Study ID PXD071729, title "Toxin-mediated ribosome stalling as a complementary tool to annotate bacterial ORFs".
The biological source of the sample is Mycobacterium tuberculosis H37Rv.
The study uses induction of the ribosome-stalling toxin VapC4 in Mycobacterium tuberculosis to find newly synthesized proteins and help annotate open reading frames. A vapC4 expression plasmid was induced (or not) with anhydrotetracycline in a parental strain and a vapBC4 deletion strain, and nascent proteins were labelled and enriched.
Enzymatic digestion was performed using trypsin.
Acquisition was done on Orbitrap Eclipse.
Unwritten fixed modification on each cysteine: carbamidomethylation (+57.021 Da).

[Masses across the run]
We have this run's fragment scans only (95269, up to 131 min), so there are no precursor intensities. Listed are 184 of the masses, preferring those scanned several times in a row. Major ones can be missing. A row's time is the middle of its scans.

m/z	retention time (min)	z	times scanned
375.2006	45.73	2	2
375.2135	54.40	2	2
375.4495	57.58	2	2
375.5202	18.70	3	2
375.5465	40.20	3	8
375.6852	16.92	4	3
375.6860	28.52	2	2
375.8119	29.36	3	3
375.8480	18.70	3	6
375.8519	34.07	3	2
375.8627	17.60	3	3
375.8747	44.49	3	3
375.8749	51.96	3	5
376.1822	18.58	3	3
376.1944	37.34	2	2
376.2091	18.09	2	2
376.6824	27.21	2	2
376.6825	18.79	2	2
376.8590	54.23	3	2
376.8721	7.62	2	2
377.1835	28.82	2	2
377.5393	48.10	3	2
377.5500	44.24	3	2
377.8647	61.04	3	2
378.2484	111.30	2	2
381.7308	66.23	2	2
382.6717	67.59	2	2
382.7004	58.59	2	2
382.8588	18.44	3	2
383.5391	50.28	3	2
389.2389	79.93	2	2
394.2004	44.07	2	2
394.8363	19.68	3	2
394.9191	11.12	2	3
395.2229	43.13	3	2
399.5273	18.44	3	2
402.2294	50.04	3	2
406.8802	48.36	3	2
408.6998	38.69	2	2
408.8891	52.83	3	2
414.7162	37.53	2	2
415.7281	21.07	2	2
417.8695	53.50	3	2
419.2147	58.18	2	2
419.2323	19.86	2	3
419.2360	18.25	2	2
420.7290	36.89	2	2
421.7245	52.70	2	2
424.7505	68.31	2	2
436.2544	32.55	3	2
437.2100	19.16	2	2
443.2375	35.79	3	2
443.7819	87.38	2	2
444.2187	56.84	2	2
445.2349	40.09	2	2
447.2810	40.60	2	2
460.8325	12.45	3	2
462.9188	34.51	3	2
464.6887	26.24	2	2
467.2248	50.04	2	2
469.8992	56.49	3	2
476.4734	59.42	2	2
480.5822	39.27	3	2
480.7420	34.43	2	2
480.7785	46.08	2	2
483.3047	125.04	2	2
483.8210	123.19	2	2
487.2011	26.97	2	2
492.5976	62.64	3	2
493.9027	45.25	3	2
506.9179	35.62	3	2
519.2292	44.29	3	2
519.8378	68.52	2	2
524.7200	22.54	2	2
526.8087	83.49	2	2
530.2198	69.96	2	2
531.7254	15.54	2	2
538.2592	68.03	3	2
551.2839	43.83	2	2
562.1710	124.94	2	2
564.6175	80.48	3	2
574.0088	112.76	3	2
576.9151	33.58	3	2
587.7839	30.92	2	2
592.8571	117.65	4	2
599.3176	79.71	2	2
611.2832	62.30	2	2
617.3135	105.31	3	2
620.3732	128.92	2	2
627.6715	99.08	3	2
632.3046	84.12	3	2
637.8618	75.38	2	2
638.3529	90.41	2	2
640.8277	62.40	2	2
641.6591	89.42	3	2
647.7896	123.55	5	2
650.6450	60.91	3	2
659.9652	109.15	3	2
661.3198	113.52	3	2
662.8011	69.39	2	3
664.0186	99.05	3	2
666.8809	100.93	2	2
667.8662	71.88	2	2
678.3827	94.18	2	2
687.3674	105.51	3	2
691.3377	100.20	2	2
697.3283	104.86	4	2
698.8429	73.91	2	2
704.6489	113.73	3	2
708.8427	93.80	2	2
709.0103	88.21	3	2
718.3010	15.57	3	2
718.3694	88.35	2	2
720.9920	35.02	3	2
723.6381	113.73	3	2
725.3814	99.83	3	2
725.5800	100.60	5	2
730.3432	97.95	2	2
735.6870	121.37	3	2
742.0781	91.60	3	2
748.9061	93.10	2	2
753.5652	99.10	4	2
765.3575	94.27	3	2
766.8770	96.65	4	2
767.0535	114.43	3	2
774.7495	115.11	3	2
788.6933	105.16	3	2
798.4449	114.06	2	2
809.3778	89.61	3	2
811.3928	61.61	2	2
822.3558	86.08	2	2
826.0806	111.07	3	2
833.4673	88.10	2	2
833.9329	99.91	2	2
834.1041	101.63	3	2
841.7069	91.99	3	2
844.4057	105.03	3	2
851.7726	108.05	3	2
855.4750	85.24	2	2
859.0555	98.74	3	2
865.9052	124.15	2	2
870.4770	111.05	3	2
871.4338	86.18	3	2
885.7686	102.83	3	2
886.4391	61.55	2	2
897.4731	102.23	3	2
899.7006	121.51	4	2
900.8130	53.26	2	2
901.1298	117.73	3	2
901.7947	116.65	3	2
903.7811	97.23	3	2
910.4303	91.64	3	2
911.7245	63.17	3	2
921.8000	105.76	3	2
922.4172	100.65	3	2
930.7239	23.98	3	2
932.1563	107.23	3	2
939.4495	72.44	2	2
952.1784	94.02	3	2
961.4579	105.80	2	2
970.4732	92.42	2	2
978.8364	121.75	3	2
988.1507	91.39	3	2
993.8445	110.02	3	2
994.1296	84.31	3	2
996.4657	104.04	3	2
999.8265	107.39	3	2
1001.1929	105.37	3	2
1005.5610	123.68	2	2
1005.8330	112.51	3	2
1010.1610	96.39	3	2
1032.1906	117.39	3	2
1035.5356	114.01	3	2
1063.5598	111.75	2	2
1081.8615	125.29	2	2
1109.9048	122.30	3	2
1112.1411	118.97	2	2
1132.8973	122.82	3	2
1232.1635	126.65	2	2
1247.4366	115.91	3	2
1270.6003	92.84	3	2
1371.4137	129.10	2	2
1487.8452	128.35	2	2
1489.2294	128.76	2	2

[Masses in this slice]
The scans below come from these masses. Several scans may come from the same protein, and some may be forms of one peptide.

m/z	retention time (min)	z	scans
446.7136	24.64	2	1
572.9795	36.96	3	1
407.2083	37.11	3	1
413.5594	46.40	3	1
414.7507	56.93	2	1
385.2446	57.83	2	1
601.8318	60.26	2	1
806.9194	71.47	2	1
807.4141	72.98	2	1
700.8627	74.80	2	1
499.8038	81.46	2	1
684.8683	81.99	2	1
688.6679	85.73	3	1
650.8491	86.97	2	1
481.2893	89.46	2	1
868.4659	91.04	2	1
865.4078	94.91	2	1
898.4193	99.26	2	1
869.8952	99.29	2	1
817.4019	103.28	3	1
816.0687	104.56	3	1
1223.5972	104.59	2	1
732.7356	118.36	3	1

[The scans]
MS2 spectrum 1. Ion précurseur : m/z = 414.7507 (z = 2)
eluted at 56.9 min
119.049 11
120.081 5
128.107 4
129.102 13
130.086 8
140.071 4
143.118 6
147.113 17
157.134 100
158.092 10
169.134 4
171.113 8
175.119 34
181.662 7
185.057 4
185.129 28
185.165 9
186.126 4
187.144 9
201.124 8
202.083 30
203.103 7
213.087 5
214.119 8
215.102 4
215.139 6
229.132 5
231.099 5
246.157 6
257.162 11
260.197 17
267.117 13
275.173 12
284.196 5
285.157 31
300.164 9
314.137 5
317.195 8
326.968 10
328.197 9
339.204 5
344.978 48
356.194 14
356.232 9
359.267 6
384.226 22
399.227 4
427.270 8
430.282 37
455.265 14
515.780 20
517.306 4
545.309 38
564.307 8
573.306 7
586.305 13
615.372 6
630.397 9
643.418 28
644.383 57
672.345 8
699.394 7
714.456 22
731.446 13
Possible peptides:
- AIVDIAAR (0.99)
Protein: cysteine-S-conjugate beta-lyase (Rv0075, O53620)
Assigned peaks:
119.049 11 ?
120.081 5 ?
128.107 4 ?
129.102 13 ?
130.086 8 ?
140.071 4 ?
143.118 6 ?
147.113 17 ?
157.134 100 a2
158.092 10 y1-NH3
169.134 4 ?
171.113 8 ?
175.119 34 y1
181.662 7 ?
185.057 4 ?
185.129 28 b2
185.165 9 ?
186.126 4 ?
187.144 9 ?
201.124 8 ?
202.083 30 ?
203.103 7 ?
213.087 5 ?
214.119 8 ?
215.102 4 ?
215.139 6 ?
229.132 5 y2-NH3
231.099 5 ?
246.157 6 y2
257.162 11 ?
260.197 17 ?
267.117 13 ?
275.173 12 ?
284.196 5 b3
285.157 31 ?
300.164 9 y3-NH3
314.137 5 ?
317.195 8 y3
326.968 10 ?
328.197 9 ?
339.204 5 ?
344.978 48 ?
356.194 14 ?
356.232 9 ?
359.267 6 ?
384.226 22 ?
399.227 4 b4
427.270 8 ?
430.282 37 y4
455.265 14 ?
515.780 20 ?
517.306 4 ?
545.309 38 y5
564.307 8 ?
573.306 7 ?
586.305 13 ?
615.372 6 ?
630.397 9 ?
643.418 28 ?
644.383 57 y6
672.345 8 ?
699.394 7 ?
714.456 22 ?
731.446 13 ?

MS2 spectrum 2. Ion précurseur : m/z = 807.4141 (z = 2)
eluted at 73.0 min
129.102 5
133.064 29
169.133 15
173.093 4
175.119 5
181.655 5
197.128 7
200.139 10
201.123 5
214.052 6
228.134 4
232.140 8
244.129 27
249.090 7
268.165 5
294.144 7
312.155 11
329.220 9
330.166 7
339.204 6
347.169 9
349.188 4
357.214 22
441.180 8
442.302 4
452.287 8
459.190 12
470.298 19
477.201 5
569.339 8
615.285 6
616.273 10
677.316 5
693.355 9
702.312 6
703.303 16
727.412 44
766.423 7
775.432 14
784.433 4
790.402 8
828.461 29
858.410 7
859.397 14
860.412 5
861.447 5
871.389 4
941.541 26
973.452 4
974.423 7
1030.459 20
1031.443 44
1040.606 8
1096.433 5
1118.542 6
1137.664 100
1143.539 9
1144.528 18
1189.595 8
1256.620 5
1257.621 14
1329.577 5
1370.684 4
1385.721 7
Possible peptides:
- TAAILIGDGVSPGN(deam)DGR (0.95)
Protein: Alanine--tRNA ligase (alaS, P9WFW7)
Assigned peaks:
129.102 5 ?
133.064 29 ?
169.133 15 ?
173.093 4 b2
175.119 5 y1
181.655 5 ?
197.128 7 ?
200.139 10 ?
201.123 5 ?
214.052 6 ?
228.134 4 ?
232.140 8 y2
244.129 27 b3
249.090 7 ?
268.165 5 ?
294.144 7 ?
312.155 11 ?
329.220 9 a4
330.166 7 ?
339.204 6 b4-H2O
347.169 9 y3
349.188 4 ?
357.214 22 b4
441.180 8 ?
442.302 4 a5
452.287 8 b5-H2O
459.190 12 ?
470.298 19 b5
477.201 5 ?
569.339 8 ?
615.285 6 ?
616.273 10 y6
677.316 5 ?
693.355 9 ?
702.312 6 ?
703.303 16 y7
727.412 44 ?
766.423 7 ?
775.432 14 ?
784.433 4 ?
790.402 8 ?
828.461 29 ?
858.410 7 ?
859.397 14 y9
860.412 5 ?
861.447 5 ?
871.389 4 ?
941.541 26 ?
973.452 4 ?
974.423 7 y10
1030.459 20 ?
1031.443 44 y11
1040.606 8 ?
1096.433 5 ?
1118.542 6 ?
1137.664 100 ?
1143.539 9 ?
1144.528 18 y12
1189.595 8 ?
1256.620 5 ?
1257.621 14 y13
1329.577 5 ?
1370.684 4 y14
1385.721 7 ?

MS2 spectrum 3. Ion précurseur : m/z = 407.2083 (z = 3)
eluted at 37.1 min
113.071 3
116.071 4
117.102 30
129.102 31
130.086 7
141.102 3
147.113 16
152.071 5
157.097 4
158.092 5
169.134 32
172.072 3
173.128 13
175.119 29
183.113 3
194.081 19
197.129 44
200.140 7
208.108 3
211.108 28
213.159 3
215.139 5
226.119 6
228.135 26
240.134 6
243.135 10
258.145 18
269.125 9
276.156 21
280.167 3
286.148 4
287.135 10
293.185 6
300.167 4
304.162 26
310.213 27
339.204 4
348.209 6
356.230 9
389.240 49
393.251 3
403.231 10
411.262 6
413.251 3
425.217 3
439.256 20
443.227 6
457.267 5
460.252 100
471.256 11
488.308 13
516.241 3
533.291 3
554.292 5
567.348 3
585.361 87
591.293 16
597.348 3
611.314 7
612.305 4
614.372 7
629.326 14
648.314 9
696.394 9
Possible peptides:
- KNIDTGMGVER (0.99)
Protein: Alanine--tRNA ligase (alaS, P9WFW7)
Assigned peaks:
113.071 3 b2-H2O²⁺
116.071 4 ?
117.102 30 ?
129.102 31 ?
130.086 7 ?
141.102 3 ?
147.113 16 ?
152.071 5 ?
157.097 4 ?
158.092 5 y1-NH3
169.134 32 ?
172.072 3 ?
173.128 13 ?
175.119 29 y1
183.113 3 ?
194.081 19 ?
197.129 44 ?
200.140 7 ?
208.108 3 ?
211.108 28 ?
213.159 3 ?
215.139 5 ?
226.119 6 b2-NH3
228.135 26 ?
240.134 6 ?
243.135 10 ?
258.145 18 ?
269.125 9 ?
276.156 21 ?
280.167 3 ?
286.148 4 y2-H2O
287.135 10 y2-NH3
293.185 6 ?
300.167 4 ?
304.162 26 y2
310.213 27 ?
339.204 4 b3-NH3
348.209 6 ?
356.230 9 b3
389.240 49 ?
393.251 3 ?
403.231 10 y3
411.262 6 ?
413.251 3 ?
425.217 3 ?
439.256 20 ?
443.227 6 y4-NH3
457.267 5 ?
460.252 100 y4
471.256 11 b4
488.308 13 ?
516.241 3 ?
533.291 3 ?
554.292 5 b5-H2O
567.348 3 ?
585.361 87 ?
591.293 16 y5
597.348 3 ?
611.314 7 b6-H2O
612.305 4 b6-NH3
614.372 7 ?
629.326 14 b6
648.314 9 y6
696.394 9 ?

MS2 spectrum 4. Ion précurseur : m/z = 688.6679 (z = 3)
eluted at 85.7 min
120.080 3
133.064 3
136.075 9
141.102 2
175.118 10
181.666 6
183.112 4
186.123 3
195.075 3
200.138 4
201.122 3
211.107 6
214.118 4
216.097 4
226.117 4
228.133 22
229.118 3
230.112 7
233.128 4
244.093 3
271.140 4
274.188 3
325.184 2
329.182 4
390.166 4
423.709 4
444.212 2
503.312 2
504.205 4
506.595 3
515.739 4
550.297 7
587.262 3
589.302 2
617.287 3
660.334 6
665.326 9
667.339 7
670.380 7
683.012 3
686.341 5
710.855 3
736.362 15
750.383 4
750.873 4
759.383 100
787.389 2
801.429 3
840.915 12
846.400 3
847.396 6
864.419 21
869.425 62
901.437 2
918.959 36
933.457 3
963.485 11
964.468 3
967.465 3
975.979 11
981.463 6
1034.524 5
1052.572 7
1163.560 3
Possible peptides:
- TQVEEVTNEAVQADFEVR (0.99)
Protein: Alanine--tRNA ligase (alaS, P9WFW7)
Assigned peaks:
120.080 3 immonium F
133.064 3 ?
136.075 9 ?
141.102 2 ?
175.118 10 y1
181.666 6 ?
183.112 4 ?
186.123 3 ?
195.075 3 ?
200.138 4 ?
201.122 3 ?
211.107 6 ?
214.118 4 ?
216.097 4 ?
226.117 4 ?
228.133 22 ?
229.118 3 ?
230.112 7 b2
233.128 4 ?
244.093 3 ?
271.140 4 ?
274.188 3 y2
325.184 2 ?
329.182 4 b3
390.166 4 ?
423.709 4 y7-H2O²⁺
444.212 2 ?
503.312 2 ?
504.205 4 ?
506.595 3 ?
515.739 4 ?
550.297 7 y4
587.262 3 b5
589.302 2 ?
617.287 3 ?
660.334 6 ?
665.326 9 y5
667.339 7 ?
670.380 7 ?
683.012 3 ?
686.341 5 b6
710.855 3 ?
736.362 15 y6
750.383 4 ?
750.873 4 ?
759.383 100 a7
787.389 2 b7
801.429 3 ?
840.915 12 ?
846.400 3 y7-H2O
847.396 6 y7-NH3
864.419 21 y7
869.425 62 ?
901.437 2 b8
918.959 36 ?
933.457 3 ?
963.485 11 y8
964.468 3 ?
967.465 3 ?
975.979 11 ?
981.463 6 ?
1034.524 5 y9
1052.572 7 ?
1163.560 3 y10

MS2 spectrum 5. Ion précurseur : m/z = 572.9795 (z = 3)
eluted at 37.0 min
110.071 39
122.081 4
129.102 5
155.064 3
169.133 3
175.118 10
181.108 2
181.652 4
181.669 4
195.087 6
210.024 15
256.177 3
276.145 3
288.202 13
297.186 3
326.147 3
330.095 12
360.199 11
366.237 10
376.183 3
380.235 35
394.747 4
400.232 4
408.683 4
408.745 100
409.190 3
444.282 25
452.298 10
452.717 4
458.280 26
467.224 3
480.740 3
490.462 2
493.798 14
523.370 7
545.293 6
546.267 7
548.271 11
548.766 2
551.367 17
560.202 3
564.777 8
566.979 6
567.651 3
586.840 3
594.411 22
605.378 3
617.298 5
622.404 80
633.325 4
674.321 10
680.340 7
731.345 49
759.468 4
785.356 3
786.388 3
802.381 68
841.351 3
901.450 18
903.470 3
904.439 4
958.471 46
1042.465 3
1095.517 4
Possible peptides:
- RVPVVAHGVAGGAGEGQR (0.99)
Protein: Alanine--tRNA ligase (alaS, P9WFW7)
Assigned peaks:
110.071 39 immonium H
122.081 4 ?
129.102 5 ?
155.064 3 ?
169.133 3 ?
175.118 10 y1
181.108 2 ?
181.652 4 ?
181.669 4 ?
195.087 6 internal HG
210.024 15 ?
256.177 3 b2
276.145 3 ?
288.202 13 ?
297.186 3 ?
326.147 3 ?
330.095 12 ?
360.199 11 y3
366.237 10 ?
376.183 3 ?
380.235 35 b7²⁺
394.747 4 ?
400.232 4 b8-NH3²⁺
408.683 4 ?
408.745 100 b8²⁺
409.190 3 ?
444.282 25 ?
452.298 10 b4
452.717 4 ?
458.280 26 b9²⁺
467.224 3 ?
480.740 3 ?
490.462 2 ?
493.798 14 b10²⁺
523.370 7 a5
545.293 6 ?
546.267 7 y5
548.271 11 y12²⁺
548.766 2 ?
551.367 17 b5
560.202 3 ?
564.777 8 ?
566.979 6 p-H2O³⁺
567.651 3 ?
586.840 3 ?
594.411 22 a6
605.378 3 b6-NH3
617.298 5 y6
622.404 80 b6
633.325 4 y14²⁺
674.321 10 y7
680.340 7 ?
731.345 49 y8
759.468 4 b7
785.356 3 y9-NH3
786.388 3 ?
802.381 68 y9
841.351 3 ?
901.450 18 y10
903.470 3 ?
904.439 4 ?
958.471 46 y11
1042.465 3 ?
1095.517 4 ?

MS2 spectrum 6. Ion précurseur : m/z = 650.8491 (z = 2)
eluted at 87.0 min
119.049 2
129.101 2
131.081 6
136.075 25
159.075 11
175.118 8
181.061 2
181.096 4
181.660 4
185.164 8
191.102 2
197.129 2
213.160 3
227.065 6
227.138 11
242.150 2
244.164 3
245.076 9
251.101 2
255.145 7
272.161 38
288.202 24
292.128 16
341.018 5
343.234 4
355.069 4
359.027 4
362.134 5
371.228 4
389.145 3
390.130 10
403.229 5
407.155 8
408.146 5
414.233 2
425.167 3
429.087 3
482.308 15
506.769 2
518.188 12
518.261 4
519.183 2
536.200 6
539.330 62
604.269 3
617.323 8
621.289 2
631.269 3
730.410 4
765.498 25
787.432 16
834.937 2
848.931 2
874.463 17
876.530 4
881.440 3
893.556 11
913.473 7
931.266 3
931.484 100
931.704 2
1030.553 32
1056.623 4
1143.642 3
Possible peptides:
- EDYQILGPLPR (0.99)
Protein: Alanine--tRNA ligase (alaS, P9WFW7)
Assigned peaks:
119.049 2 ?
129.101 2 ?
131.081 6 ?
136.075 25 immonium Y
159.075 11 ?
175.118 8 y1
181.061 2 ?
181.096 4 ?
181.660 4 ?
185.164 8 ?
191.102 2 ?
197.129 2 ?
213.160 3 ?
227.065 6 b2-H2O
227.138 11 ?
242.150 2 ?
244.164 3 ?
245.076 9 b2
251.101 2 ?
255.145 7 y2-NH3
272.161 38 ?
288.202 24 ?
292.128 16 ?
341.018 5 ?
343.234 4 ?
355.069 4 ?
359.027 4 ?
362.134 5 ?
371.228 4 ?
389.145 3 ?
390.130 10 b3-H2O
403.229 5 ?
407.155 8 internal DYQ
408.146 5 b3
414.233 2 ?
425.167 3 ?
429.087 3 ?
482.308 15 y4
506.769 2 ?
518.188 12 b4-H2O
518.261 4 ?
519.183 2 ?
536.200 6 b4
539.330 62 y5
604.269 3 ?
617.323 8 ?
621.289 2 ?
631.269 3 b5-H2O
730.410 4 ?
765.498 25 y7
787.432 16 ?
834.937 2 ?
848.931 2 ?
874.463 17 ?
876.530 4 y8-NH3
881.440 3 ?
893.556 11 y8
913.473 7 ?
931.266 3 ?
931.484 100 ?
931.704 2 ?
1030.553 32 ?
1056.623 4 y9
1143.642 3 ?

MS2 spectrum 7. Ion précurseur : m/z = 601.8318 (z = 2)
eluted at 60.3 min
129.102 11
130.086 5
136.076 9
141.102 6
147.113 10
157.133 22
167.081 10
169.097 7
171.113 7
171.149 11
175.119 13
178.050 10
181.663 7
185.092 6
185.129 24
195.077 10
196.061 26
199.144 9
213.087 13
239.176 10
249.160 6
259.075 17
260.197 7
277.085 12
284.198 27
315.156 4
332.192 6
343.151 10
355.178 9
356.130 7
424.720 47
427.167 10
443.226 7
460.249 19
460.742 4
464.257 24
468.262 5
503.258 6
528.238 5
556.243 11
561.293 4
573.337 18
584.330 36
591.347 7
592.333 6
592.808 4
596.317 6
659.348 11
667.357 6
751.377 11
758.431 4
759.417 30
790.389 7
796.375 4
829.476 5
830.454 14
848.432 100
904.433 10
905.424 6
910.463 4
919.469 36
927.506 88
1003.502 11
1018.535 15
Possible peptides:
- ALVAPCTTTIR (0.99)
Protein: Probable endoribonuclease MazF5 (mazF5, P95272)
Assigned peaks:
129.102 11 ?
130.086 5 ?
136.076 9 ?
141.102 6 ?
147.113 10 ?
157.133 22 a2
167.081 10 ?
169.097 7 ?
171.113 7 ?
171.149 11 ?
175.119 13 y1
178.050 10 ?
181.663 7 ?
185.092 6 ?
185.129 24 b2
195.077 10 ?
196.061 26 ?
199.144 9 ?
213.087 13 ?
239.176 10 ?
249.160 6 ?
259.075 17 ?
260.197 7 ?
277.085 12 ?
284.198 27 b3
315.156 4 ?
332.192 6 ?
343.151 10 ?
355.178 9 ?
356.130 7 ?
424.720 47 y7²⁺
427.167 10 ?
443.226 7 ?
460.249 19 ?
460.742 4 ?
464.257 24 ?
468.262 5 ?
503.258 6 ?
528.238 5 ?
556.243 11 ?
561.293 4 ?
573.337 18 y5-H2O
584.330 36 ?
591.347 7 y5
592.333 6 ?
592.808 4 ?
596.317 6 ?
659.348 11 ?
667.357 6 ?
751.377 11 y6
758.431 4 ?
759.417 30 ?
790.389 7 ?
796.375 4 ?
829.476 5 ?
830.454 14 ?
848.432 100 y7
904.433 10 ?
905.424 6 ?
910.463 4 ?
919.469 36 y8
927.506 88 ?
1003.502 11 ?
1018.535 15 y9
Another precursor seems to contribute: EM(ox)PAWLQANK, charge 2, m/z 602.30; its peaks: 147.113 (y1), 277.085 (b2), 332.192 (y3), 460.249 (y4), 759.417 (y6), 830.454 (y7), 927.506 (y8)

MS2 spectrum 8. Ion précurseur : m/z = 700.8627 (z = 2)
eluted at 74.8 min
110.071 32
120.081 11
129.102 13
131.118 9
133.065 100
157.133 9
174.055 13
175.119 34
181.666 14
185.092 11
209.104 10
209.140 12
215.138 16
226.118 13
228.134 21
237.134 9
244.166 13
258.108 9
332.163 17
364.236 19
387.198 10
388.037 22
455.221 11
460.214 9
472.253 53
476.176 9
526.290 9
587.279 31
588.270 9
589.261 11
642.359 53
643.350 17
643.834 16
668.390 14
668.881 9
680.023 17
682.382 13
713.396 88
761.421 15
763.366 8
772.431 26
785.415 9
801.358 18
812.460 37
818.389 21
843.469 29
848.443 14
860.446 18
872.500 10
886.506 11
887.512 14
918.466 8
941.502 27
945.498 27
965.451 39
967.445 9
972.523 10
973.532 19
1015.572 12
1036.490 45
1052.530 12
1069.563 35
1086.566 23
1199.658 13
Possible peptides:
- LW(diox)QEVAGLPAER (0.90)
Protein: Alanine--tRNA ligase (alaS, P9WFW7)
Assigned peaks:
110.071 32 ?
120.081 11 ?
129.102 13 ?
131.118 9 ?
133.065 100 ?
157.133 9 ?
174.055 13 ?
175.119 34 y1
181.666 14 ?
185.092 11 ?
209.104 10 ?
209.140 12 ?
215.138 16 ?
226.118 13 ?
228.134 21 internal VAG
237.134 9 ?
244.166 13 ?
258.108 9 ?
332.163 17 b2
364.236 19 ?
387.198 10 ?
388.037 22 ?
455.221 11 y4-NH3
460.214 9 b3
472.253 53 y4
476.176 9 internal W(diox)QE
526.290 9 y10-H2O²⁺
587.279 31 ?
588.270 9 ?
589.261 11 b4
642.359 53 y6
643.350 17 ?
643.834 16 ?
668.390 14 ?
668.881 9 ?
680.023 17 ?
682.382 13 ?
713.396 88 y7
761.421 15 ?
763.366 8 ?
772.431 26 ?
785.415 9 ?
801.358 18 ?
812.460 37 y8
818.389 21 ?
843.469 29 ?
848.443 14 ?
860.446 18 ?
872.500 10 ?
886.506 11 ?
887.512 14 ?
918.466 8 ?
941.502 27 y9
945.498 27 ?
965.451 39 ?
967.445 9 ?
972.523 10 ?
973.532 19 ?
1015.572 12 ?
1036.490 45 ?
1052.530 12 y10-NH3
1069.563 35 y10
1086.566 23 ?
1199.658 13 ?

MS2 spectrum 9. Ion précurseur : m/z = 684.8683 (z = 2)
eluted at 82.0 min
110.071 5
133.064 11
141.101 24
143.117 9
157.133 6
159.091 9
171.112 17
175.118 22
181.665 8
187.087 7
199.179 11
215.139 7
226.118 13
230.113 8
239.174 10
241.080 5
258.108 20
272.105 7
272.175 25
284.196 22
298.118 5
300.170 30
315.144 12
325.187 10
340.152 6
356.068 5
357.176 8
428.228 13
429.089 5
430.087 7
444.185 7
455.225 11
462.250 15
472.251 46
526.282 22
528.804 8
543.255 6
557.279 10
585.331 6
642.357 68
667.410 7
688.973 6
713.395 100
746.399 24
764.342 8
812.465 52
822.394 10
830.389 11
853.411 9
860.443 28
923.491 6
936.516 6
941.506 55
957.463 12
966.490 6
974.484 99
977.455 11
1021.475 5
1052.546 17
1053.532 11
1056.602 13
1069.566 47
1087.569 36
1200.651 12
Relative to scan 8, this peptide measures about 31.99 Da lighter. Recurring here: that scan's y1, y4, y6, y7, y8, y9 and y10. Moved by the same mass: that scan's b2 to 300.170, b3 to 428.228, b4 to 557.279.
Possible peptides:
- LWQEVAGLPAER (0.99)
Protein: Alanine--tRNA ligase (alaS, P9WFW7)
Assigned peaks:
110.071 5 ?
133.064 11 ?
141.101 24 ?
143.117 9 internal VA-CO
157.133 6 ?
159.091 9 immonium W
171.112 17 internal VA
175.118 22 y1
181.665 8 ?
187.087 7 ?
199.179 11 ?
215.139 7 ?
226.118 13 ?
230.113 8 internal QE-CO
239.174 10 ?
241.080 5 ?
258.108 20 internal QE
272.105 7 ?
272.175 25 a2
284.196 22 ?
298.118 5 ?
300.170 30 b2
315.144 12 internal WQ
325.187 10 ?
340.152 6 ?
356.068 5 ?
357.176 8 internal QEV
428.228 13 b3
429.089 5 ?
430.087 7 ?
444.185 7 internal WQE
455.225 11 y4-NH3
462.250 15 y9-H2O²⁺
472.251 46 y4
526.282 22 y10-H2O²⁺
528.804 8 ?
543.255 6 internal WQEV
557.279 10 b4
585.331 6 y5
642.357 68 y6
667.410 7 ?
688.973 6 ?
713.395 100 y7
746.399 24 ?
764.342 8 ?
812.465 52 y8
822.394 10 ?
830.389 11 ?
853.411 9 ?
860.443 28 ?
923.491 6 y9-H2O
936.516 6 ?
941.506 55 y9
957.463 12 ?
966.490 6 ?
974.484 99 ?
977.455 11 ?
1021.475 5 ?
1052.546 17 y10-NH3
1053.532 11 ?
1056.602 13 ?
1069.566 47 y10
1087.569 36 ?
1200.651 12 ?

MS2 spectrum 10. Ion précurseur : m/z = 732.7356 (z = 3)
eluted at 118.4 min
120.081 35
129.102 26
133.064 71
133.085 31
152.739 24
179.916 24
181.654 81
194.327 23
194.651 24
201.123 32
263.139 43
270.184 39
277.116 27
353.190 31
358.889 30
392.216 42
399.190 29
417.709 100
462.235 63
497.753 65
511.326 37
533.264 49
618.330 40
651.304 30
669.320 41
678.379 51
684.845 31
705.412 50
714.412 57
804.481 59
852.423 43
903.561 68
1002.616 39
Possible peptides:
- HVAAASVSEAAAEVVVTLVSASK (0.90)
Protein: cysteine-S-conjugate beta-lyase (Rv0075, O53620)
Assigned peaks:
120.081 35 ?
129.102 26 y1-H2O
133.064 71 ?
133.085 31 ?
152.739 24 ?
179.916 24 ?
181.654 81 ?
194.327 23 ?
194.651 24 ?
201.123 32 internal VT
263.139 43 ?
270.184 39 ?
277.116 27 ?
353.190 31 b8-H2O²⁺
358.889 30 ?
392.216 42 y4
399.190 29 ?
417.709 100 b9-H2O²⁺
462.235 63 b10²⁺
497.753 65 b11²⁺
511.326 37 ?
533.264 49 b12²⁺
618.330 40 b7-H2O
651.304 30 ?
669.320 41 ?
678.379 51 ?
684.845 31 ?
705.412 50 y7
714.412 57 ?
804.481 59 y8
852.423 43 b9
903.561 68 y9
1002.616 39 y10

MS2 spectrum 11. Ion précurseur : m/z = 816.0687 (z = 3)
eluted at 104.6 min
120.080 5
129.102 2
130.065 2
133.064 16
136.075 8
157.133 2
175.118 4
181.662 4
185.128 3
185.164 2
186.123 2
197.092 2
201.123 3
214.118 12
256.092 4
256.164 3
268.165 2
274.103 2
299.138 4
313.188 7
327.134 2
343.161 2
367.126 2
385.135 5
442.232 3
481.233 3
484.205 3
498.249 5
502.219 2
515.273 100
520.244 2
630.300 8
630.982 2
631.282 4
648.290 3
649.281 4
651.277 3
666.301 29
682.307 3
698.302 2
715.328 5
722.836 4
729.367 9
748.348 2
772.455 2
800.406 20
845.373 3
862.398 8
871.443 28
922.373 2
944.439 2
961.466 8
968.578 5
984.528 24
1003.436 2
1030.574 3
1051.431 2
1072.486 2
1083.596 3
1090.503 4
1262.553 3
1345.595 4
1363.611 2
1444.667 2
Possible peptides:
- VNVESGEFVEGDTVIAAVDPGWR (0.99)
Protein: Alanine--tRNA ligase (alaS, P9WFW7)
Assigned peaks:
120.080 5 immonium F
129.102 2 ?
130.065 2 ?
133.064 16 ?
136.075 8 ?
157.133 2 internal IA-CO
175.118 4 y1
181.662 4 ?
185.128 3 internal IA
185.164 2 ?
186.123 2 a2
197.092 2 b2-NH3
201.123 3 internal TV
214.118 12 b2
256.092 4 internal ESG-H2O
256.164 3 internal IAA
268.165 2 ?
274.103 2 internal ESG
299.138 4 ?
313.188 7 b3
327.134 2 ?
343.161 2 internal NVE
367.126 2 ?
385.135 5 ?
442.232 3 b4
481.233 3 ?
484.205 3 ?
498.249 5 y4-NH3
502.219 2 ?
515.273 100 y4
520.244 2 ?
630.300 8 y5
630.982 2 ?
631.282 4 ?
648.290 3 ?
649.281 4 ?
651.277 3 ?
666.301 29 ?
682.307 3 ?
698.302 2 b7-NH3
715.328 5 b7
722.836 4 ?
729.367 9 y6
748.348 2 ?
772.455 2 ?
800.406 20 y7
845.373 3 b8-NH3
862.398 8 b8
871.443 28 y8
922.373 2 ?
944.439 2 b9-NH3
961.466 8 b9
968.578 5 ?
984.528 24 y9
1003.436 2 ?
1030.574 3 ?
1051.431 2 ?
1072.486 2 b10-H2O
1083.596 3 y10
1090.503 4 b10
1262.553 3 b12
1345.595 4 b13-H2O
1363.611 2 b13
1444.667 2 b14-H2O

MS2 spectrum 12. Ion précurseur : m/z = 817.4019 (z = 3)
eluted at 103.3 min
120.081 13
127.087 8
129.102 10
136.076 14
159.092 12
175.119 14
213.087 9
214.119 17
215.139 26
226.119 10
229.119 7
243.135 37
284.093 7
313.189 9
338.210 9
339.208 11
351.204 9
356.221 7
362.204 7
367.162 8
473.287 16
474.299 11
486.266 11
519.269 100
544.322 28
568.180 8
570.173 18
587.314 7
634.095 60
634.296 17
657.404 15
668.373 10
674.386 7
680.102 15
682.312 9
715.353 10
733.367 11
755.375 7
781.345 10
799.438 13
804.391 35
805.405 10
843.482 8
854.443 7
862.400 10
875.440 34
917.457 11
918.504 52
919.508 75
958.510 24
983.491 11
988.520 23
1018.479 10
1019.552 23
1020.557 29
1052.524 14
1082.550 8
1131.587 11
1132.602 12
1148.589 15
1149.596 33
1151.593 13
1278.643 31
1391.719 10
Possible peptides:
- VNVESGEFVEGDTVIAAVDPGW(kyn)R (0.40)
- other (0.60)
Protein: Alanine--tRNA ligase (alaS, P9WFW7), if the peptide is right
Assigned peaks:
120.081 13 immonium F
127.087 8 ?
129.102 10 ?
136.076 14 ?
159.092 12 immonium W
175.119 14 y1
213.087 9 ?
214.119 17 b2
215.139 26 ?
226.119 10 ?
229.119 7 ?
243.135 37 ?
284.093 7 ?
313.189 9 b3
338.210 9 ?
339.208 11 ?
351.204 9 ?
356.221 7 ?
362.204 7 ?
367.162 8 ?
473.287 16 ?
474.299 11 ?
486.266 11 ?
519.269 100 y4
544.322 28 ?
568.180 8 ?
570.173 18 ?
587.314 7 ?
634.095 60 ?
634.296 17 y5
657.404 15 ?
668.373 10 ?
674.386 7 ?
680.102 15 ?
682.312 9 ?
715.353 10 y6-H2O
733.367 11 y6
755.375 7 ?
781.345 10 ?
799.438 13 ?
804.391 35 y7
805.405 10 ?
843.482 8 ?
854.443 7 ?
862.400 10 b8
875.440 34 y8
917.457 11 ?
918.504 52 ?
919.508 75 ?
958.510 24 ?
983.491 11 ?
988.520 23 y9
1018.479 10 ?
1019.552 23 ?
1020.557 29 ?
1052.524 14 ?
1082.550 8 ?
1131.587 11 ?
1132.602 12 ?
1148.589 15 ?
1149.596 33 ?
1151.593 13 ?
1278.643 31 ?
1391.719 10 ?

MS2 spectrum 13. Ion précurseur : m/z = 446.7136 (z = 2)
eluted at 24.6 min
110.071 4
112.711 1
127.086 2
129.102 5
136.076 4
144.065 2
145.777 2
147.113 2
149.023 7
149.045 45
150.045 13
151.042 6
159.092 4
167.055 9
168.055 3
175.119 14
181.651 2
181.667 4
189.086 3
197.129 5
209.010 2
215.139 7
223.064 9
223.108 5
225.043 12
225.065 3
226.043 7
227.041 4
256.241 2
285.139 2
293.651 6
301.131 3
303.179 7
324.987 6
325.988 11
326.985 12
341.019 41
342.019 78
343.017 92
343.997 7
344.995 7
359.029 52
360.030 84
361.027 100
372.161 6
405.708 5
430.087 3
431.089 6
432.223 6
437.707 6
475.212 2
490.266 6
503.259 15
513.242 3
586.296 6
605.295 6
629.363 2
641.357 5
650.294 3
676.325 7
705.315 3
Possible peptides:
- ELM(ox)AEQR (0.90)
Protein: Alanine--tRNA ligase (alaS, P9WFW7)
Assigned peaks:
110.071 4 ?
112.711 1 ?
127.086 2 ?
129.102 5 ?
136.076 4 ?
144.065 2 ?
145.777 2 ?
147.113 2 ?
149.023 7 ?
149.045 45 ?
150.045 13 ?
151.042 6 ?
159.092 4 ?
167.055 9 ?
168.055 3 ?
175.119 14 y1
181.651 2 ?
181.667 4 ?
189.086 3 ?
197.129 5 ?
209.010 2 ?
215.139 7 a2
223.064 9 ?
223.108 5 ?
225.043 12 ?
225.065 3 ?
226.043 7 ?
227.041 4 ?
256.241 2 ?
285.139 2 ?
293.651 6 ?
301.131 3 ?
303.179 7 y2
324.987 6 ?
325.988 11 ?
326.985 12 ?
341.019 41 ?
342.019 78 ?
343.017 92 ?
343.997 7 ?
344.995 7 ?
359.029 52 ?
360.030 84 ?
361.027 100 ?
372.161 6 b3-H2O
405.708 5 ?
430.087 3 ?
431.089 6 ?
432.223 6 y3
437.707 6 p-H2O²⁺
475.212 2 ?
490.266 6 ?
503.259 15 y4
513.242 3 ?
586.296 6 y5-CH4SO
605.295 6 ?
629.363 2 ?
641.357 5 ?
650.294 3 y5
676.325 7 ?
705.315 3 ?

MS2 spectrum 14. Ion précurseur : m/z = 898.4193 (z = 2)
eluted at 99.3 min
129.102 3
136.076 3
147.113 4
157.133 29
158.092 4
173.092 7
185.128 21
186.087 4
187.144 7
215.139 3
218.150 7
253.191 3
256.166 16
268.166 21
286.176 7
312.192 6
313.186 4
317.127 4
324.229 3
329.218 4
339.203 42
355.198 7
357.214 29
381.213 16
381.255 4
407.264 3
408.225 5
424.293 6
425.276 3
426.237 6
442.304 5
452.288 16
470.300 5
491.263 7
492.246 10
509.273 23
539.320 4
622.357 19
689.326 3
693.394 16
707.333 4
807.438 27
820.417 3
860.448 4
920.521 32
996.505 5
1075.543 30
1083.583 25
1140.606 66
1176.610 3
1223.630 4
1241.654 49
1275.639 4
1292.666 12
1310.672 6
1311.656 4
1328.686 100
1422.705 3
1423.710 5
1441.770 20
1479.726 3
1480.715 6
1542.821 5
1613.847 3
Possible peptides:
- NAMGPSYPELVADFER (0.90)
Protein: Alanine--tRNA ligase (alaS, P9WFW7)
Assigned peaks:
129.102 3 ?
136.076 3 immonium Y
147.113 4 ?
157.133 29 ?
158.092 4 a2
173.092 7 ?
185.128 21 ?
186.087 4 b2
187.144 7 ?
215.139 3 ?
218.150 7 ?
253.191 3 ?
256.166 16 ?
268.166 21 ?
286.176 7 ?
312.192 6 ?
313.186 4 ?
317.127 4 b3
324.229 3 ?
329.218 4 ?
339.203 42 ?
355.198 7 ?
357.214 29 ?
381.213 16 ?
381.255 4 ?
407.264 3 ?
408.225 5 ?
424.293 6 ?
425.276 3 ?
426.237 6 ?
442.304 5 ?
452.288 16 ?
470.300 5 ?
491.263 7 ?
492.246 10 ?
509.273 23 ?
539.320 4 ?
622.357 19 ?
689.326 3 ?
693.394 16 ?
707.333 4 ?
807.438 27 ?
820.417 3 ?
860.448 4 ?
920.521 32 ?
996.505 5 ?
1075.543 30 y9
1083.583 25 ?
1140.606 66 ?
1176.610 3 ?
1223.630 4 ?
1241.654 49 ?
1275.639 4 ?
1292.666 12 ?
1310.672 6 ?
1311.656 4 ?
1328.686 100 ?
1422.705 3 y12
1423.710 5 y12+i
1441.770 20 ?
1479.726 3 y13
1480.715 6 ?
1542.821 5 ?
1613.847 3 ?

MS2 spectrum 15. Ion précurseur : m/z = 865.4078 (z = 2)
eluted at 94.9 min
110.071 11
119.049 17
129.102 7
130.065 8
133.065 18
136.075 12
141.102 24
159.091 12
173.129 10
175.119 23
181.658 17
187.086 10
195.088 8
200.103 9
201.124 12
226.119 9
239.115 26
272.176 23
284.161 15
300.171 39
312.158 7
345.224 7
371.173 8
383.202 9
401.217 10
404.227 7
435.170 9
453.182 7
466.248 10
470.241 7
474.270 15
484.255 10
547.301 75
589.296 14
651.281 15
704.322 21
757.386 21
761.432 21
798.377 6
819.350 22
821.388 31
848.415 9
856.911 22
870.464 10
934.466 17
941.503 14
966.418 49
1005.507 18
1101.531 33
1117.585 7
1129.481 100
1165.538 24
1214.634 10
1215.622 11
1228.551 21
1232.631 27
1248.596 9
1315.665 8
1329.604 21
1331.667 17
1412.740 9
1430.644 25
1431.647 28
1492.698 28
Possible peptides:
- IWTTVYFDDDEAVR (0.99)
Protein: Alanine--tRNA ligase (alaS, P9WFW7)
Assigned peaks:
110.071 11 ?
119.049 17 ?
129.102 7 ?
130.065 8 ?
133.065 18 ?
136.075 12 immonium Y
141.102 24 ?
159.091 12 immonium W
173.129 10 ?
175.119 23 y1
181.658 17 ?
187.086 10 ?
195.088 8 ?
200.103 9 ?
201.124 12 ?
226.119 9 ?
239.115 26 ?
272.176 23 a2
284.161 15 ?
300.171 39 b2
312.158 7 ?
345.224 7 y3
371.173 8 ?
383.202 9 ?
401.217 10 b3
404.227 7 ?
435.170 9 ?
453.182 7 ?
466.248 10 ?
470.241 7 ?
474.270 15 y4
484.255 10 b4-H2O
547.301 75 ?
589.296 14 y5
651.281 15 ?
704.322 21 y6
757.386 21 ?
761.432 21 ?
798.377 6 ?
819.350 22 y7
821.388 31 ?
848.415 9 ?
856.911 22 ?
870.464 10 ?
934.466 17 ?
941.503 14 ?
966.418 49 y8
1005.507 18 ?
1101.531 33 ?
1117.585 7 ?
1129.481 100 y9
1165.538 24 ?
1214.634 10 ?
1215.622 11 ?
1228.551 21 y10
1232.631 27 ?
1248.596 9 ?
1315.665 8 ?
1329.604 21 y11
1331.667 17 ?
1412.740 9 ?
1430.644 25 y12
1431.647 28 y12+i
1492.698 28 ?
Another precursor seems to contribute: YGMTLCALGIAEEM(ox)R, charge 2, m/z 865.90; its peaks: 453.182 (b4), 651.281 (y5), 821.388 (y7), 934.466 (y8), 1005.507 (y9), 1165.538 (y10)

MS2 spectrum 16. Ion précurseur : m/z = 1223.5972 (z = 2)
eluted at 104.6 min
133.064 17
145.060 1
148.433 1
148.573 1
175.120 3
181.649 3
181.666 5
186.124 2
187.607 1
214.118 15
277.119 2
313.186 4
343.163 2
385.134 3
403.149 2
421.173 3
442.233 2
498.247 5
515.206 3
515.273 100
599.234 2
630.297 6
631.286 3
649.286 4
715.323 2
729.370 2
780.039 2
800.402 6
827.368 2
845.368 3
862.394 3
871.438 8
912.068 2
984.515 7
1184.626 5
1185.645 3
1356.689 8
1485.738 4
The same neutral mass as scan 11, in a different charge state and at about the same time. Shared peaks include scan 11's b8, y1, y4, y5, y6, y7, y8 and y9.
Possible peptides:
- VNVESGEFVEGDTVIAAVDPGWR (0.99)
Protein: Alanine--tRNA ligase (alaS, P9WFW7)
Assigned peaks:
133.064 17 ?
145.060 1 internal SG
148.433 1 ?
148.573 1 ?
175.120 3 y1
181.649 3 ?
181.666 5 ?
186.124 2 a2
187.607 1 ?
214.118 15 b2
277.119 2 internal EF
313.186 4 b3
343.163 2 internal NVE
385.134 3 ?
403.149 2 ?
421.173 3 internal SGEF
442.233 2 b4
498.247 5 y4-NH3
515.206 3 ?
515.273 100 y4
599.234 2 ?
630.297 6 y5
631.286 3 ?
649.286 4 ?
715.323 2 b7
729.370 2 y6
780.039 2 ?
800.402 6 y7
827.368 2 ?
845.368 3 b8-NH3
862.394 3 b8
871.438 8 y8
912.068 2 ?
984.515 7 y9
1184.626 5 y11
1185.645 3 ?
1356.689 8 y13
1485.738 4 y14

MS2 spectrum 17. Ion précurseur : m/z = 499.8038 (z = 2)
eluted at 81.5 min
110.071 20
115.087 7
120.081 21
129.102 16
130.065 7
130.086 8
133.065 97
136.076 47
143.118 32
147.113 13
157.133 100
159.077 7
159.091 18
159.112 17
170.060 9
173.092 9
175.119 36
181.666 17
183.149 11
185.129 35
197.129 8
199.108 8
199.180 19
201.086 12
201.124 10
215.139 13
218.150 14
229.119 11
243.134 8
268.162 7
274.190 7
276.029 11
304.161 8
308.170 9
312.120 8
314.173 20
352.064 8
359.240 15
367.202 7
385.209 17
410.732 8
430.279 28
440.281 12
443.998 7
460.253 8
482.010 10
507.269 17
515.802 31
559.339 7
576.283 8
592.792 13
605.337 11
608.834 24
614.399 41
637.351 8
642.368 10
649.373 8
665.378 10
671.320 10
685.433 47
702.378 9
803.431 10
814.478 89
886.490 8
Possible peptides:
- AIEAIAAALR (0.99)
Protein: cysteine-S-conjugate beta-lyase (Rv0075, O53620)
Assigned peaks:
110.071 20 ?
115.087 7 ?
120.081 21 ?
129.102 16 ?
130.065 7 ?
130.086 8 ?
133.065 97 ?
136.076 47 ?
143.118 32 ?
147.113 13 ?
157.133 100 a2
159.077 7 ?
159.091 18 ?
159.112 17 ?
170.060 9 ?
173.092 9 ?
175.119 36 y1
181.666 17 ?
183.149 11 ?
185.129 35 b2
197.129 8 ?
199.108 8 ?
199.180 19 ?
201.086 12 ?
201.124 10 ?
215.139 13 ?
218.150 14 ?
229.119 11 ?
243.134 8 ?
268.162 7 ?
274.190 7 ?
276.029 11 ?
304.161 8 ?
308.170 9 ?
312.120 8 ?
314.173 20 b3
352.064 8 ?
359.240 15 y3
367.202 7 b4-H2O
385.209 17 b4
410.732 8 ?
430.279 28 y4
440.281 12 ?
443.998 7 ?
460.253 8 ?
482.010 10 ?
507.269 17 ?
515.802 31 ?
559.339 7 ?
576.283 8 ?
592.792 13 ?
605.337 11 ?
608.834 24 ?
614.399 41 y6
637.351 8 ?
642.368 10 ?
649.373 8 ?
665.378 10 ?
671.320 10 ?
685.433 47 y7
702.378 9 ?
803.431 10 ?
814.478 89 y8
886.490 8 ?

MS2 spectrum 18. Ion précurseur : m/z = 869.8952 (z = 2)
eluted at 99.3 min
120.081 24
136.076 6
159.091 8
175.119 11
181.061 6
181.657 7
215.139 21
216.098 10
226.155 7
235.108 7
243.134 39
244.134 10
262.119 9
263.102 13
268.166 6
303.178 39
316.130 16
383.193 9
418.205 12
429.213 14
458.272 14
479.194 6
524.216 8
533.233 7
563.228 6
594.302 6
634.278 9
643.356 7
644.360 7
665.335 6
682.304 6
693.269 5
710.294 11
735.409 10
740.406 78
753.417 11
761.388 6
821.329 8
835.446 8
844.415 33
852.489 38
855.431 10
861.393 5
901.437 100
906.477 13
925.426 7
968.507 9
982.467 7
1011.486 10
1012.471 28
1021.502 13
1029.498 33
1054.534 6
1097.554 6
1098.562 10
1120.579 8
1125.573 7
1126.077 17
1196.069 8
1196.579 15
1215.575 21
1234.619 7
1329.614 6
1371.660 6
Possible peptides:
- FDFNWQGPLTDDQR (0.99)
Protein: Alanine--tRNA ligase (alaS, P9WFW7)
Assigned peaks:
120.081 24 immonium F
136.076 6 ?
159.091 8 immonium W
175.119 11 y1
181.061 6 ?
181.657 7 ?
215.139 21 internal LT
216.098 10 ?
226.155 7 ?
235.108 7 a2
243.134 39 ?
244.134 10 ?
262.119 9 internal FN
263.102 13 b2
268.166 6 internal GPL
303.178 39 y2
316.130 16 ?
383.193 9 ?
418.205 12 y3
429.213 14 ?
458.272 14 ?
479.194 6 ?
524.216 8 b4
533.233 7 y4
563.228 6 internal DFNW
594.302 6 ?
634.278 9 y5
643.356 7 ?
644.360 7 ?
665.335 6 ?
682.304 6 ?
693.269 5 b5-NH3
710.294 11 b5
735.409 10 ?
740.406 78 ?
753.417 11 ?
761.388 6 ?
821.329 8 b6-NH3
835.446 8 ?
844.415 33 y7
852.489 38 ?
855.431 10 ?
861.393 5 ?
901.437 100 y8
906.477 13 ?
925.426 7 ?
968.507 9 ?
982.467 7 ?
1011.486 10 y9-H2O
1012.471 28 y9-NH3
1021.502 13 ?
1029.498 33 y9
1054.534 6 ?
1097.554 6 ?
1098.562 10 ?
1120.579 8 ?
1125.573 7 ?
1126.077 17 ?
1196.069 8 ?
1196.579 15 ?
1215.575 21 y10
1234.619 7 ?
1329.614 6 y11
1371.660 6 ?
Another precursor seems to contribute: LELPGIDVDKDVNVELDPGQPVSR, charge 3, m/z 868.79; its peaks: 243.134 (b2), 458.272 (y4), 643.356 (y6), 740.406 (y7), 855.431 (y8), 1097.554 (y10)

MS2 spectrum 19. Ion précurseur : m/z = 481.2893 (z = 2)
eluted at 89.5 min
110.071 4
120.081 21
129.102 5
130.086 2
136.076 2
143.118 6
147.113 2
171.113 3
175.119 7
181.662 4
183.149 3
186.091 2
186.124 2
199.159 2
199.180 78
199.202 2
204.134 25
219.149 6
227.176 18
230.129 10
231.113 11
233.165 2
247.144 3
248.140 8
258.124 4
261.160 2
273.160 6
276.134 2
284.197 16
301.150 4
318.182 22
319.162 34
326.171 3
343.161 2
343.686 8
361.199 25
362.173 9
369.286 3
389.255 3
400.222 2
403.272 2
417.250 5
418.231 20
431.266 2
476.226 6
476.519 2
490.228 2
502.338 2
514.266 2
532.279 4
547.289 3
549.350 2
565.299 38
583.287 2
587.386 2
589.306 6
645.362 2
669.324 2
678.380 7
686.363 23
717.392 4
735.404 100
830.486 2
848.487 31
Possible peptides:
- ILGIFVDGK (0.99)
Protein: Alanine--tRNA ligase (alaS, P9WFW7)
Assigned peaks:
110.071 4 ?
120.081 21 immonium F
129.102 5 y1-H2O
130.086 2 y1-NH3
136.076 2 ?
143.118 6 internal LG-CO
147.113 2 y1
171.113 3 internal LG
175.119 7 ?
181.662 4 ?
183.149 3 ?
186.091 2 ?
186.124 2 y2-H2O
199.159 2 ?
199.180 78 a2
199.202 2 ?
204.134 25 y2
219.149 6 internal FV-CO
227.176 18 b2
230.129 10 ?
231.113 11 ?
233.165 2 internal IF-CO
247.144 3 internal FV
248.140 8 ?
258.124 4 ?
261.160 2 internal IF
273.160 6 ?
276.134 2 ?
284.197 16 b3
301.150 4 y3-H2O
318.182 22 internal GIF
319.162 34 y3
326.171 3 ?
343.161 2 ?
343.686 8 ?
361.199 25 ?
362.173 9 internal FVD
369.286 3 ?
389.255 3 ?
400.222 2 y4-H2O
403.272 2 ?
417.250 5 internal GIFV
418.231 20 y4
431.266 2 internal LGIF
476.226 6 ?
476.519 2 ?
490.228 2 ?
502.338 2 ?
514.266 2 ?
532.279 4 ?
547.289 3 y5-H2O
549.350 2 ?
565.299 38 y5
583.287 2 ?
587.386 2 ?
589.306 6 ?
645.362 2 ?
669.324 2 ?
678.380 7 y6
686.363 23 ?
717.392 4 y7-H2O
735.404 100 y7
830.486 2 ?
848.487 31 y8

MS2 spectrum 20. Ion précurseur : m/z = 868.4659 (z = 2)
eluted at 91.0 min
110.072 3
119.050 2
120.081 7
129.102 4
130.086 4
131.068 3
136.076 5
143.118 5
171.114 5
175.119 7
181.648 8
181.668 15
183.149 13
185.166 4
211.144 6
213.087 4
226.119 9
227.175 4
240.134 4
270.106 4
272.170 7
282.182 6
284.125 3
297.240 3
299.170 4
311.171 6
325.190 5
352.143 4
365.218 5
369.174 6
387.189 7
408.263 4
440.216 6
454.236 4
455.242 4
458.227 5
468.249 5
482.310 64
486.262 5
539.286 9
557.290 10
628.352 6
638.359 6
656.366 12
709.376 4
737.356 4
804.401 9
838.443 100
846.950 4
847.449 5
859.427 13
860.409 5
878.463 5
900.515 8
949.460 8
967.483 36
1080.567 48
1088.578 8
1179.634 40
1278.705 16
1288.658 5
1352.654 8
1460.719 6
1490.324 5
Possible peptides:
- GLASEVVLEPGSDPIPR (0.99)
Protein: Probable endoribonuclease MazF5 (mazF5, P95272)
Assigned peaks:
110.072 3 ?
119.050 2 ?
120.081 7 ?
129.102 4 ?
130.086 4 ?
131.068 3 ?
136.076 5 ?
143.118 5 a2
171.114 5 b2
175.119 7 y1
181.648 8 ?
181.668 15 ?
183.149 13 internal PI-CO
185.166 4 ?
211.144 6 internal PI
213.087 4 internal DP
226.119 9 ?
227.175 4 ?
240.134 4 ?
270.106 4 ?
272.170 7 y2
282.182 6 ?
284.125 3 internal EPG
297.240 3 ?
299.170 4 ?
311.171 6 b4-H2O
325.190 5 ?
352.143 4 ?
365.218 5 ?
369.174 6 ?
387.189 7 internal ASEV
408.263 4 ?
440.216 6 b5-H2O
454.236 4 ?
455.242 4 ?
458.227 5 b5
468.249 5 ?
482.310 64 y4
486.262 5 ?
539.286 9 b6-H2O
557.290 10 b6
628.352 6 ?
638.359 6 b7-H2O
656.366 12 b7
709.376 4 ?
737.356 4 ?
804.401 9 ?
838.443 100 y8
846.950 4 ?
847.449 5 ?
859.427 13 ?
860.409 5 ?
878.463 5 ?
900.515 8 ?
949.460 8 y9-H2O
967.483 36 y9
1080.567 48 y10
1088.578 8 ?
1179.634 40 y11
1278.705 16 y12
1288.658 5 ?
1352.654 8 ?
1460.719 6 ?
1490.324 5 ?

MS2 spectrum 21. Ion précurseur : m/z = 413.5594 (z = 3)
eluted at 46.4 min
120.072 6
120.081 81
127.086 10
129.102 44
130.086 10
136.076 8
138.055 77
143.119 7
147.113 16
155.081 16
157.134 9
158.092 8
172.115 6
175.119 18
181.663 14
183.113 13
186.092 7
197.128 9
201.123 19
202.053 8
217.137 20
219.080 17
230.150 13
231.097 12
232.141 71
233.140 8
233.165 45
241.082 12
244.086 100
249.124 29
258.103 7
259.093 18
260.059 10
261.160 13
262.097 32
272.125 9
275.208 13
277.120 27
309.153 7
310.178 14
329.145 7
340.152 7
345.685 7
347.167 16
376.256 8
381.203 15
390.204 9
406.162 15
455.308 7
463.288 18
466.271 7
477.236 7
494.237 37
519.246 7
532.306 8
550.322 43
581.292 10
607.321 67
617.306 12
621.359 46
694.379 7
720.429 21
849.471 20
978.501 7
Possible peptides:
- LFEEVASSTKK (0.99)
Protein: Alanine--tRNA ligase (alaS, P9WFW7)
Assigned peaks:
120.072 6 ?
120.081 81 immonium F
127.086 10 ?
129.102 44 y1-H2O
130.086 10 y1-NH3
136.076 8 ?
138.055 77 ?
143.119 7 ?
147.113 16 y1
155.081 16 ?
157.134 9 ?
158.092 8 ?
172.115 6 ?
175.119 18 ?
181.663 14 ?
183.113 13 ?
186.092 7 ?
197.128 9 ?
201.123 19 ?
202.053 8 ?
217.137 20 ?
219.080 17 ?
230.150 13 ?
231.097 12 ?
232.141 71 ?
233.140 8 ?
233.165 45 a2
241.082 12 ?
244.086 100 ?
249.124 29 ?
258.103 7 ?
259.093 18 ?
260.059 10 ?
261.160 13 b2
262.097 32 ?
272.125 9 ?
275.208 13 y2
277.120 27 ?
309.153 7 ?
310.178 14 ?
329.145 7 ?
340.152 7 ?
345.685 7 ?
347.167 16 ?
376.256 8 y3
381.203 15 ?
390.204 9 b3
406.162 15 internal FEE
455.308 7 ?
463.288 18 y4
466.271 7 ?
477.236 7 ?
494.237 37 ?
519.246 7 b4
532.306 8 y5-H2O
550.322 43 y5
581.292 10 ?
607.321 67 ?
617.306 12 ?
621.359 46 y6
694.379 7 ?
720.429 21 y7
849.471 20 y8
978.501 7 ?

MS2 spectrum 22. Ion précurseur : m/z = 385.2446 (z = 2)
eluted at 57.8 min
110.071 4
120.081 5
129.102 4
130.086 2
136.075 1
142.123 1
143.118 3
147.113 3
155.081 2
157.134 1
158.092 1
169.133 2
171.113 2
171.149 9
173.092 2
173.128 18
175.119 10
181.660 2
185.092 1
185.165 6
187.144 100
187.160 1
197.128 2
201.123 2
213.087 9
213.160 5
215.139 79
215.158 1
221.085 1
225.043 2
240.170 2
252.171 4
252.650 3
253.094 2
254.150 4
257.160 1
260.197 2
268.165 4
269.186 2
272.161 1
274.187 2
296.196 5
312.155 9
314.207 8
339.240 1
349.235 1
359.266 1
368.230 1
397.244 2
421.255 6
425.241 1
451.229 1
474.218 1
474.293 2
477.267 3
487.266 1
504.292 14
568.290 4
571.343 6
Possible peptides:
- VVPDVLK (0.90)
Protein: cysteine-S-conjugate beta-lyase (Rv0075, O53620)
Assigned peaks:
110.071 4 ?
120.081 5 ?
129.102 4 y1-H2O
130.086 2 y1-NH3
136.075 1 ?
142.123 1 ?
143.118 3 ?
147.113 3 y1
155.081 2 ?
157.134 1 ?
158.092 1 ?
169.133 2 ?
171.113 2 ?
171.149 9 a2
173.092 2 ?
173.128 18 ?
175.119 10 ?
181.660 2 ?
185.092 1 ?
185.165 6 ?
187.144 100 ?
187.160 1 ?
197.128 2 ?
201.123 2 ?
213.087 9 ?
213.160 5 ?
215.139 79 ?
215.158 1 ?
221.085 1 ?
225.043 2 ?
240.170 2 ?
252.171 4 ?
252.650 3 ?
253.094 2 ?
254.150 4 ?
257.160 1 ?
260.197 2 y2
268.165 4 ?
269.186 2 ?
272.161 1 ?
274.187 2 ?
296.196 5 b3
312.155 9 ?
314.207 8 ?
339.240 1 ?
349.235 1 ?
359.266 1 y3
368.230 1 ?
397.244 2 ?
421.255 6 ?
425.241 1 ?
451.229 1 ?
474.218 1 ?
474.293 2 y4
477.267 3 ?
487.266 1 ?
504.292 14 ?
568.290 4 ?
571.343 6 y5

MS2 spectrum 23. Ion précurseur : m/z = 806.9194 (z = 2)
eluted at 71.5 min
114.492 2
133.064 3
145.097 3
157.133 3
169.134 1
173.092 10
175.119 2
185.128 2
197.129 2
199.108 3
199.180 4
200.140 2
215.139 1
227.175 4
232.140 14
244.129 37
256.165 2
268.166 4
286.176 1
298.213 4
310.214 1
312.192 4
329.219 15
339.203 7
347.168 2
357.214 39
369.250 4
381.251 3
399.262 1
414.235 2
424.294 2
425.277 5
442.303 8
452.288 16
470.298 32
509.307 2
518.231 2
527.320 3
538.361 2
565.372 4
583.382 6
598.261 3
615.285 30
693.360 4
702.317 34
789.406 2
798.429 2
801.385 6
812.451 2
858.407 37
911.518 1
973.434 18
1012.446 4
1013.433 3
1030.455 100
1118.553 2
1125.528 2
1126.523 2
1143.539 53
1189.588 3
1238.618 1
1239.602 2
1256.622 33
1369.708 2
Compared with scan 2, this peptide measures about 0.99 Da lighter. The peaks in common include that scan's b2, b3, b4, b5, y1, y2 and y3. Moved by the same mass: that scan's y6 to 615.285, y7 to 702.317, y9 to 858.407, y10 to 973.434, y11 to 1030.455.
Possible peptides:
- TAAILIGDGVSPGNDGR (0.99)
Protein: Alanine--tRNA ligase (alaS, P9WFW7)
Assigned peaks:
114.492 2 ?
133.064 3 ?
145.097 3 a2
157.133 3 internal AI-CO
169.134 1 ?
173.092 10 b2
175.119 2 y1
185.128 2 internal AI
197.129 2 ?
199.108 3 ?
199.180 4 internal IL-CO
200.140 2 ?
215.139 1 ?
227.175 4 internal IL
232.140 14 y2
244.129 37 b3
256.165 2 internal AAI
268.166 4 ?
286.176 1 ?
298.213 4 internal AIL
310.214 1 ?
312.192 4 ?
329.219 15 a4
339.203 7 b4-H2O
347.168 2 y3
357.214 39 b4
369.250 4 internal AAIL
381.251 3 ?
399.262 1 ?
414.235 2 ?
424.294 2 ?
425.277 5 ?
442.303 8 a5
452.288 16 b5-H2O
470.298 32 b5
509.307 2 ?
518.231 2 y5
527.320 3 ?
538.361 2 ?
565.372 4 b6-H2O
583.382 6 b6
598.261 3 y6-NH3
615.285 30 y6
693.360 4 ?
702.317 34 y7
789.406 2 ?
798.429 2 ?
801.385 6 y8
812.451 2 b9
858.407 37 y9
911.518 1 b10
973.434 18 y10
1012.446 4 y11-H2O
1013.433 3 y11-NH3
1030.455 100 y11
1118.553 2 ?
1125.528 2 y12-H2O
1126.523 2 y12-NH3
1143.539 53 y12
1189.588 3 ?
1238.618 1 y13-H2O
1239.602 2 y13-NH3
1256.622 33 y13
1369.708 2 y14

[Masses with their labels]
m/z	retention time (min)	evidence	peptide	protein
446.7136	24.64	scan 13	ELM(ox)AEQR	alaS
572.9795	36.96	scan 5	RVPVVAHGVAGGAGEGQR	alaS
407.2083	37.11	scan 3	KNIDTGMGVER	alaS
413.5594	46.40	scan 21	LFEEVASSTKK	alaS
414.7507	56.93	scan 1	AIVDIAAR	cysteine-S-conjugate beta-lyase (O53620)
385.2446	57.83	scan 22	VVPDVLK	cysteine-S-conjugate beta-lyase (O53620)
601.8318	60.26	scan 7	ALVAPCTTTIR	mazF5
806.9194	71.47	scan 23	TAAILIGDGVSPGNDGR	alaS
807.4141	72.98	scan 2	TAAILIGDGVSPGN(deam)DGR	alaS
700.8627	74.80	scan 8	LW(diox)QEVAGLPAER	alaS
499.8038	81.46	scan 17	AIEAIAAALR	cysteine-S-conjugate beta-lyase (O53620)
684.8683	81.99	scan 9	LWQEVAGLPAER	alaS
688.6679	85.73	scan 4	TQVEEVTNEAVQADFEVR	alaS
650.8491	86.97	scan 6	EDYQILGPLPR	alaS
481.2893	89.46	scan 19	ILGIFVDGK	alaS
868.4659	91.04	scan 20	GLASEVVLEPGSDPIPR	mazF5
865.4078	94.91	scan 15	IWTTVYFDDDEAVR	alaS
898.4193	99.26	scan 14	NAMGPSYPELVADFER	alaS
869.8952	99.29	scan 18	FDFNWQGPLTDDQR	alaS
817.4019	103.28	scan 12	VNVESGEFVEGDTVIAAVDPGW(kyn)R (only a guess)	alaS, if the peptide is right
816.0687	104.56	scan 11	VNVESGEFVEGDTVIAAVDPGWR	alaS
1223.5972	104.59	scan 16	VNVESGEFVEGDTVIAAVDPGWR	alaS
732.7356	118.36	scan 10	HVAAASVSEAAAEVVVTLVSASK	cysteine-S-conjugate beta-lyase (O53620)

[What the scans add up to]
- Scans 1, 10, 17 and 22: 4 peptides of cysteine-S-conjugate beta-lyase (Rv0075, O53620). These scans cover residues 91-97, 185-192, 212-234 and 377-386 of its 390 residues.
- Scans 2, 3, 4, 5, 6, 8, 9, 11, 13, 14, 15, 16, 18, 19, 21 and 23: 13 peptides of Alanine--tRNA ligase (alaS, P9WFW7). These scans cover residues 124-149, 215-236, 288-304, 338-353, 375-385, 428-434, 477-503, 555-577 and 616-647 of its 904 residues. Scan 12 may belong here too.
- Scans 7 and 20: 2 peptides of Probable endoribonuclease MazF5 (mazF5, P95272). These scans cover residues 38-65 of its 109 residues.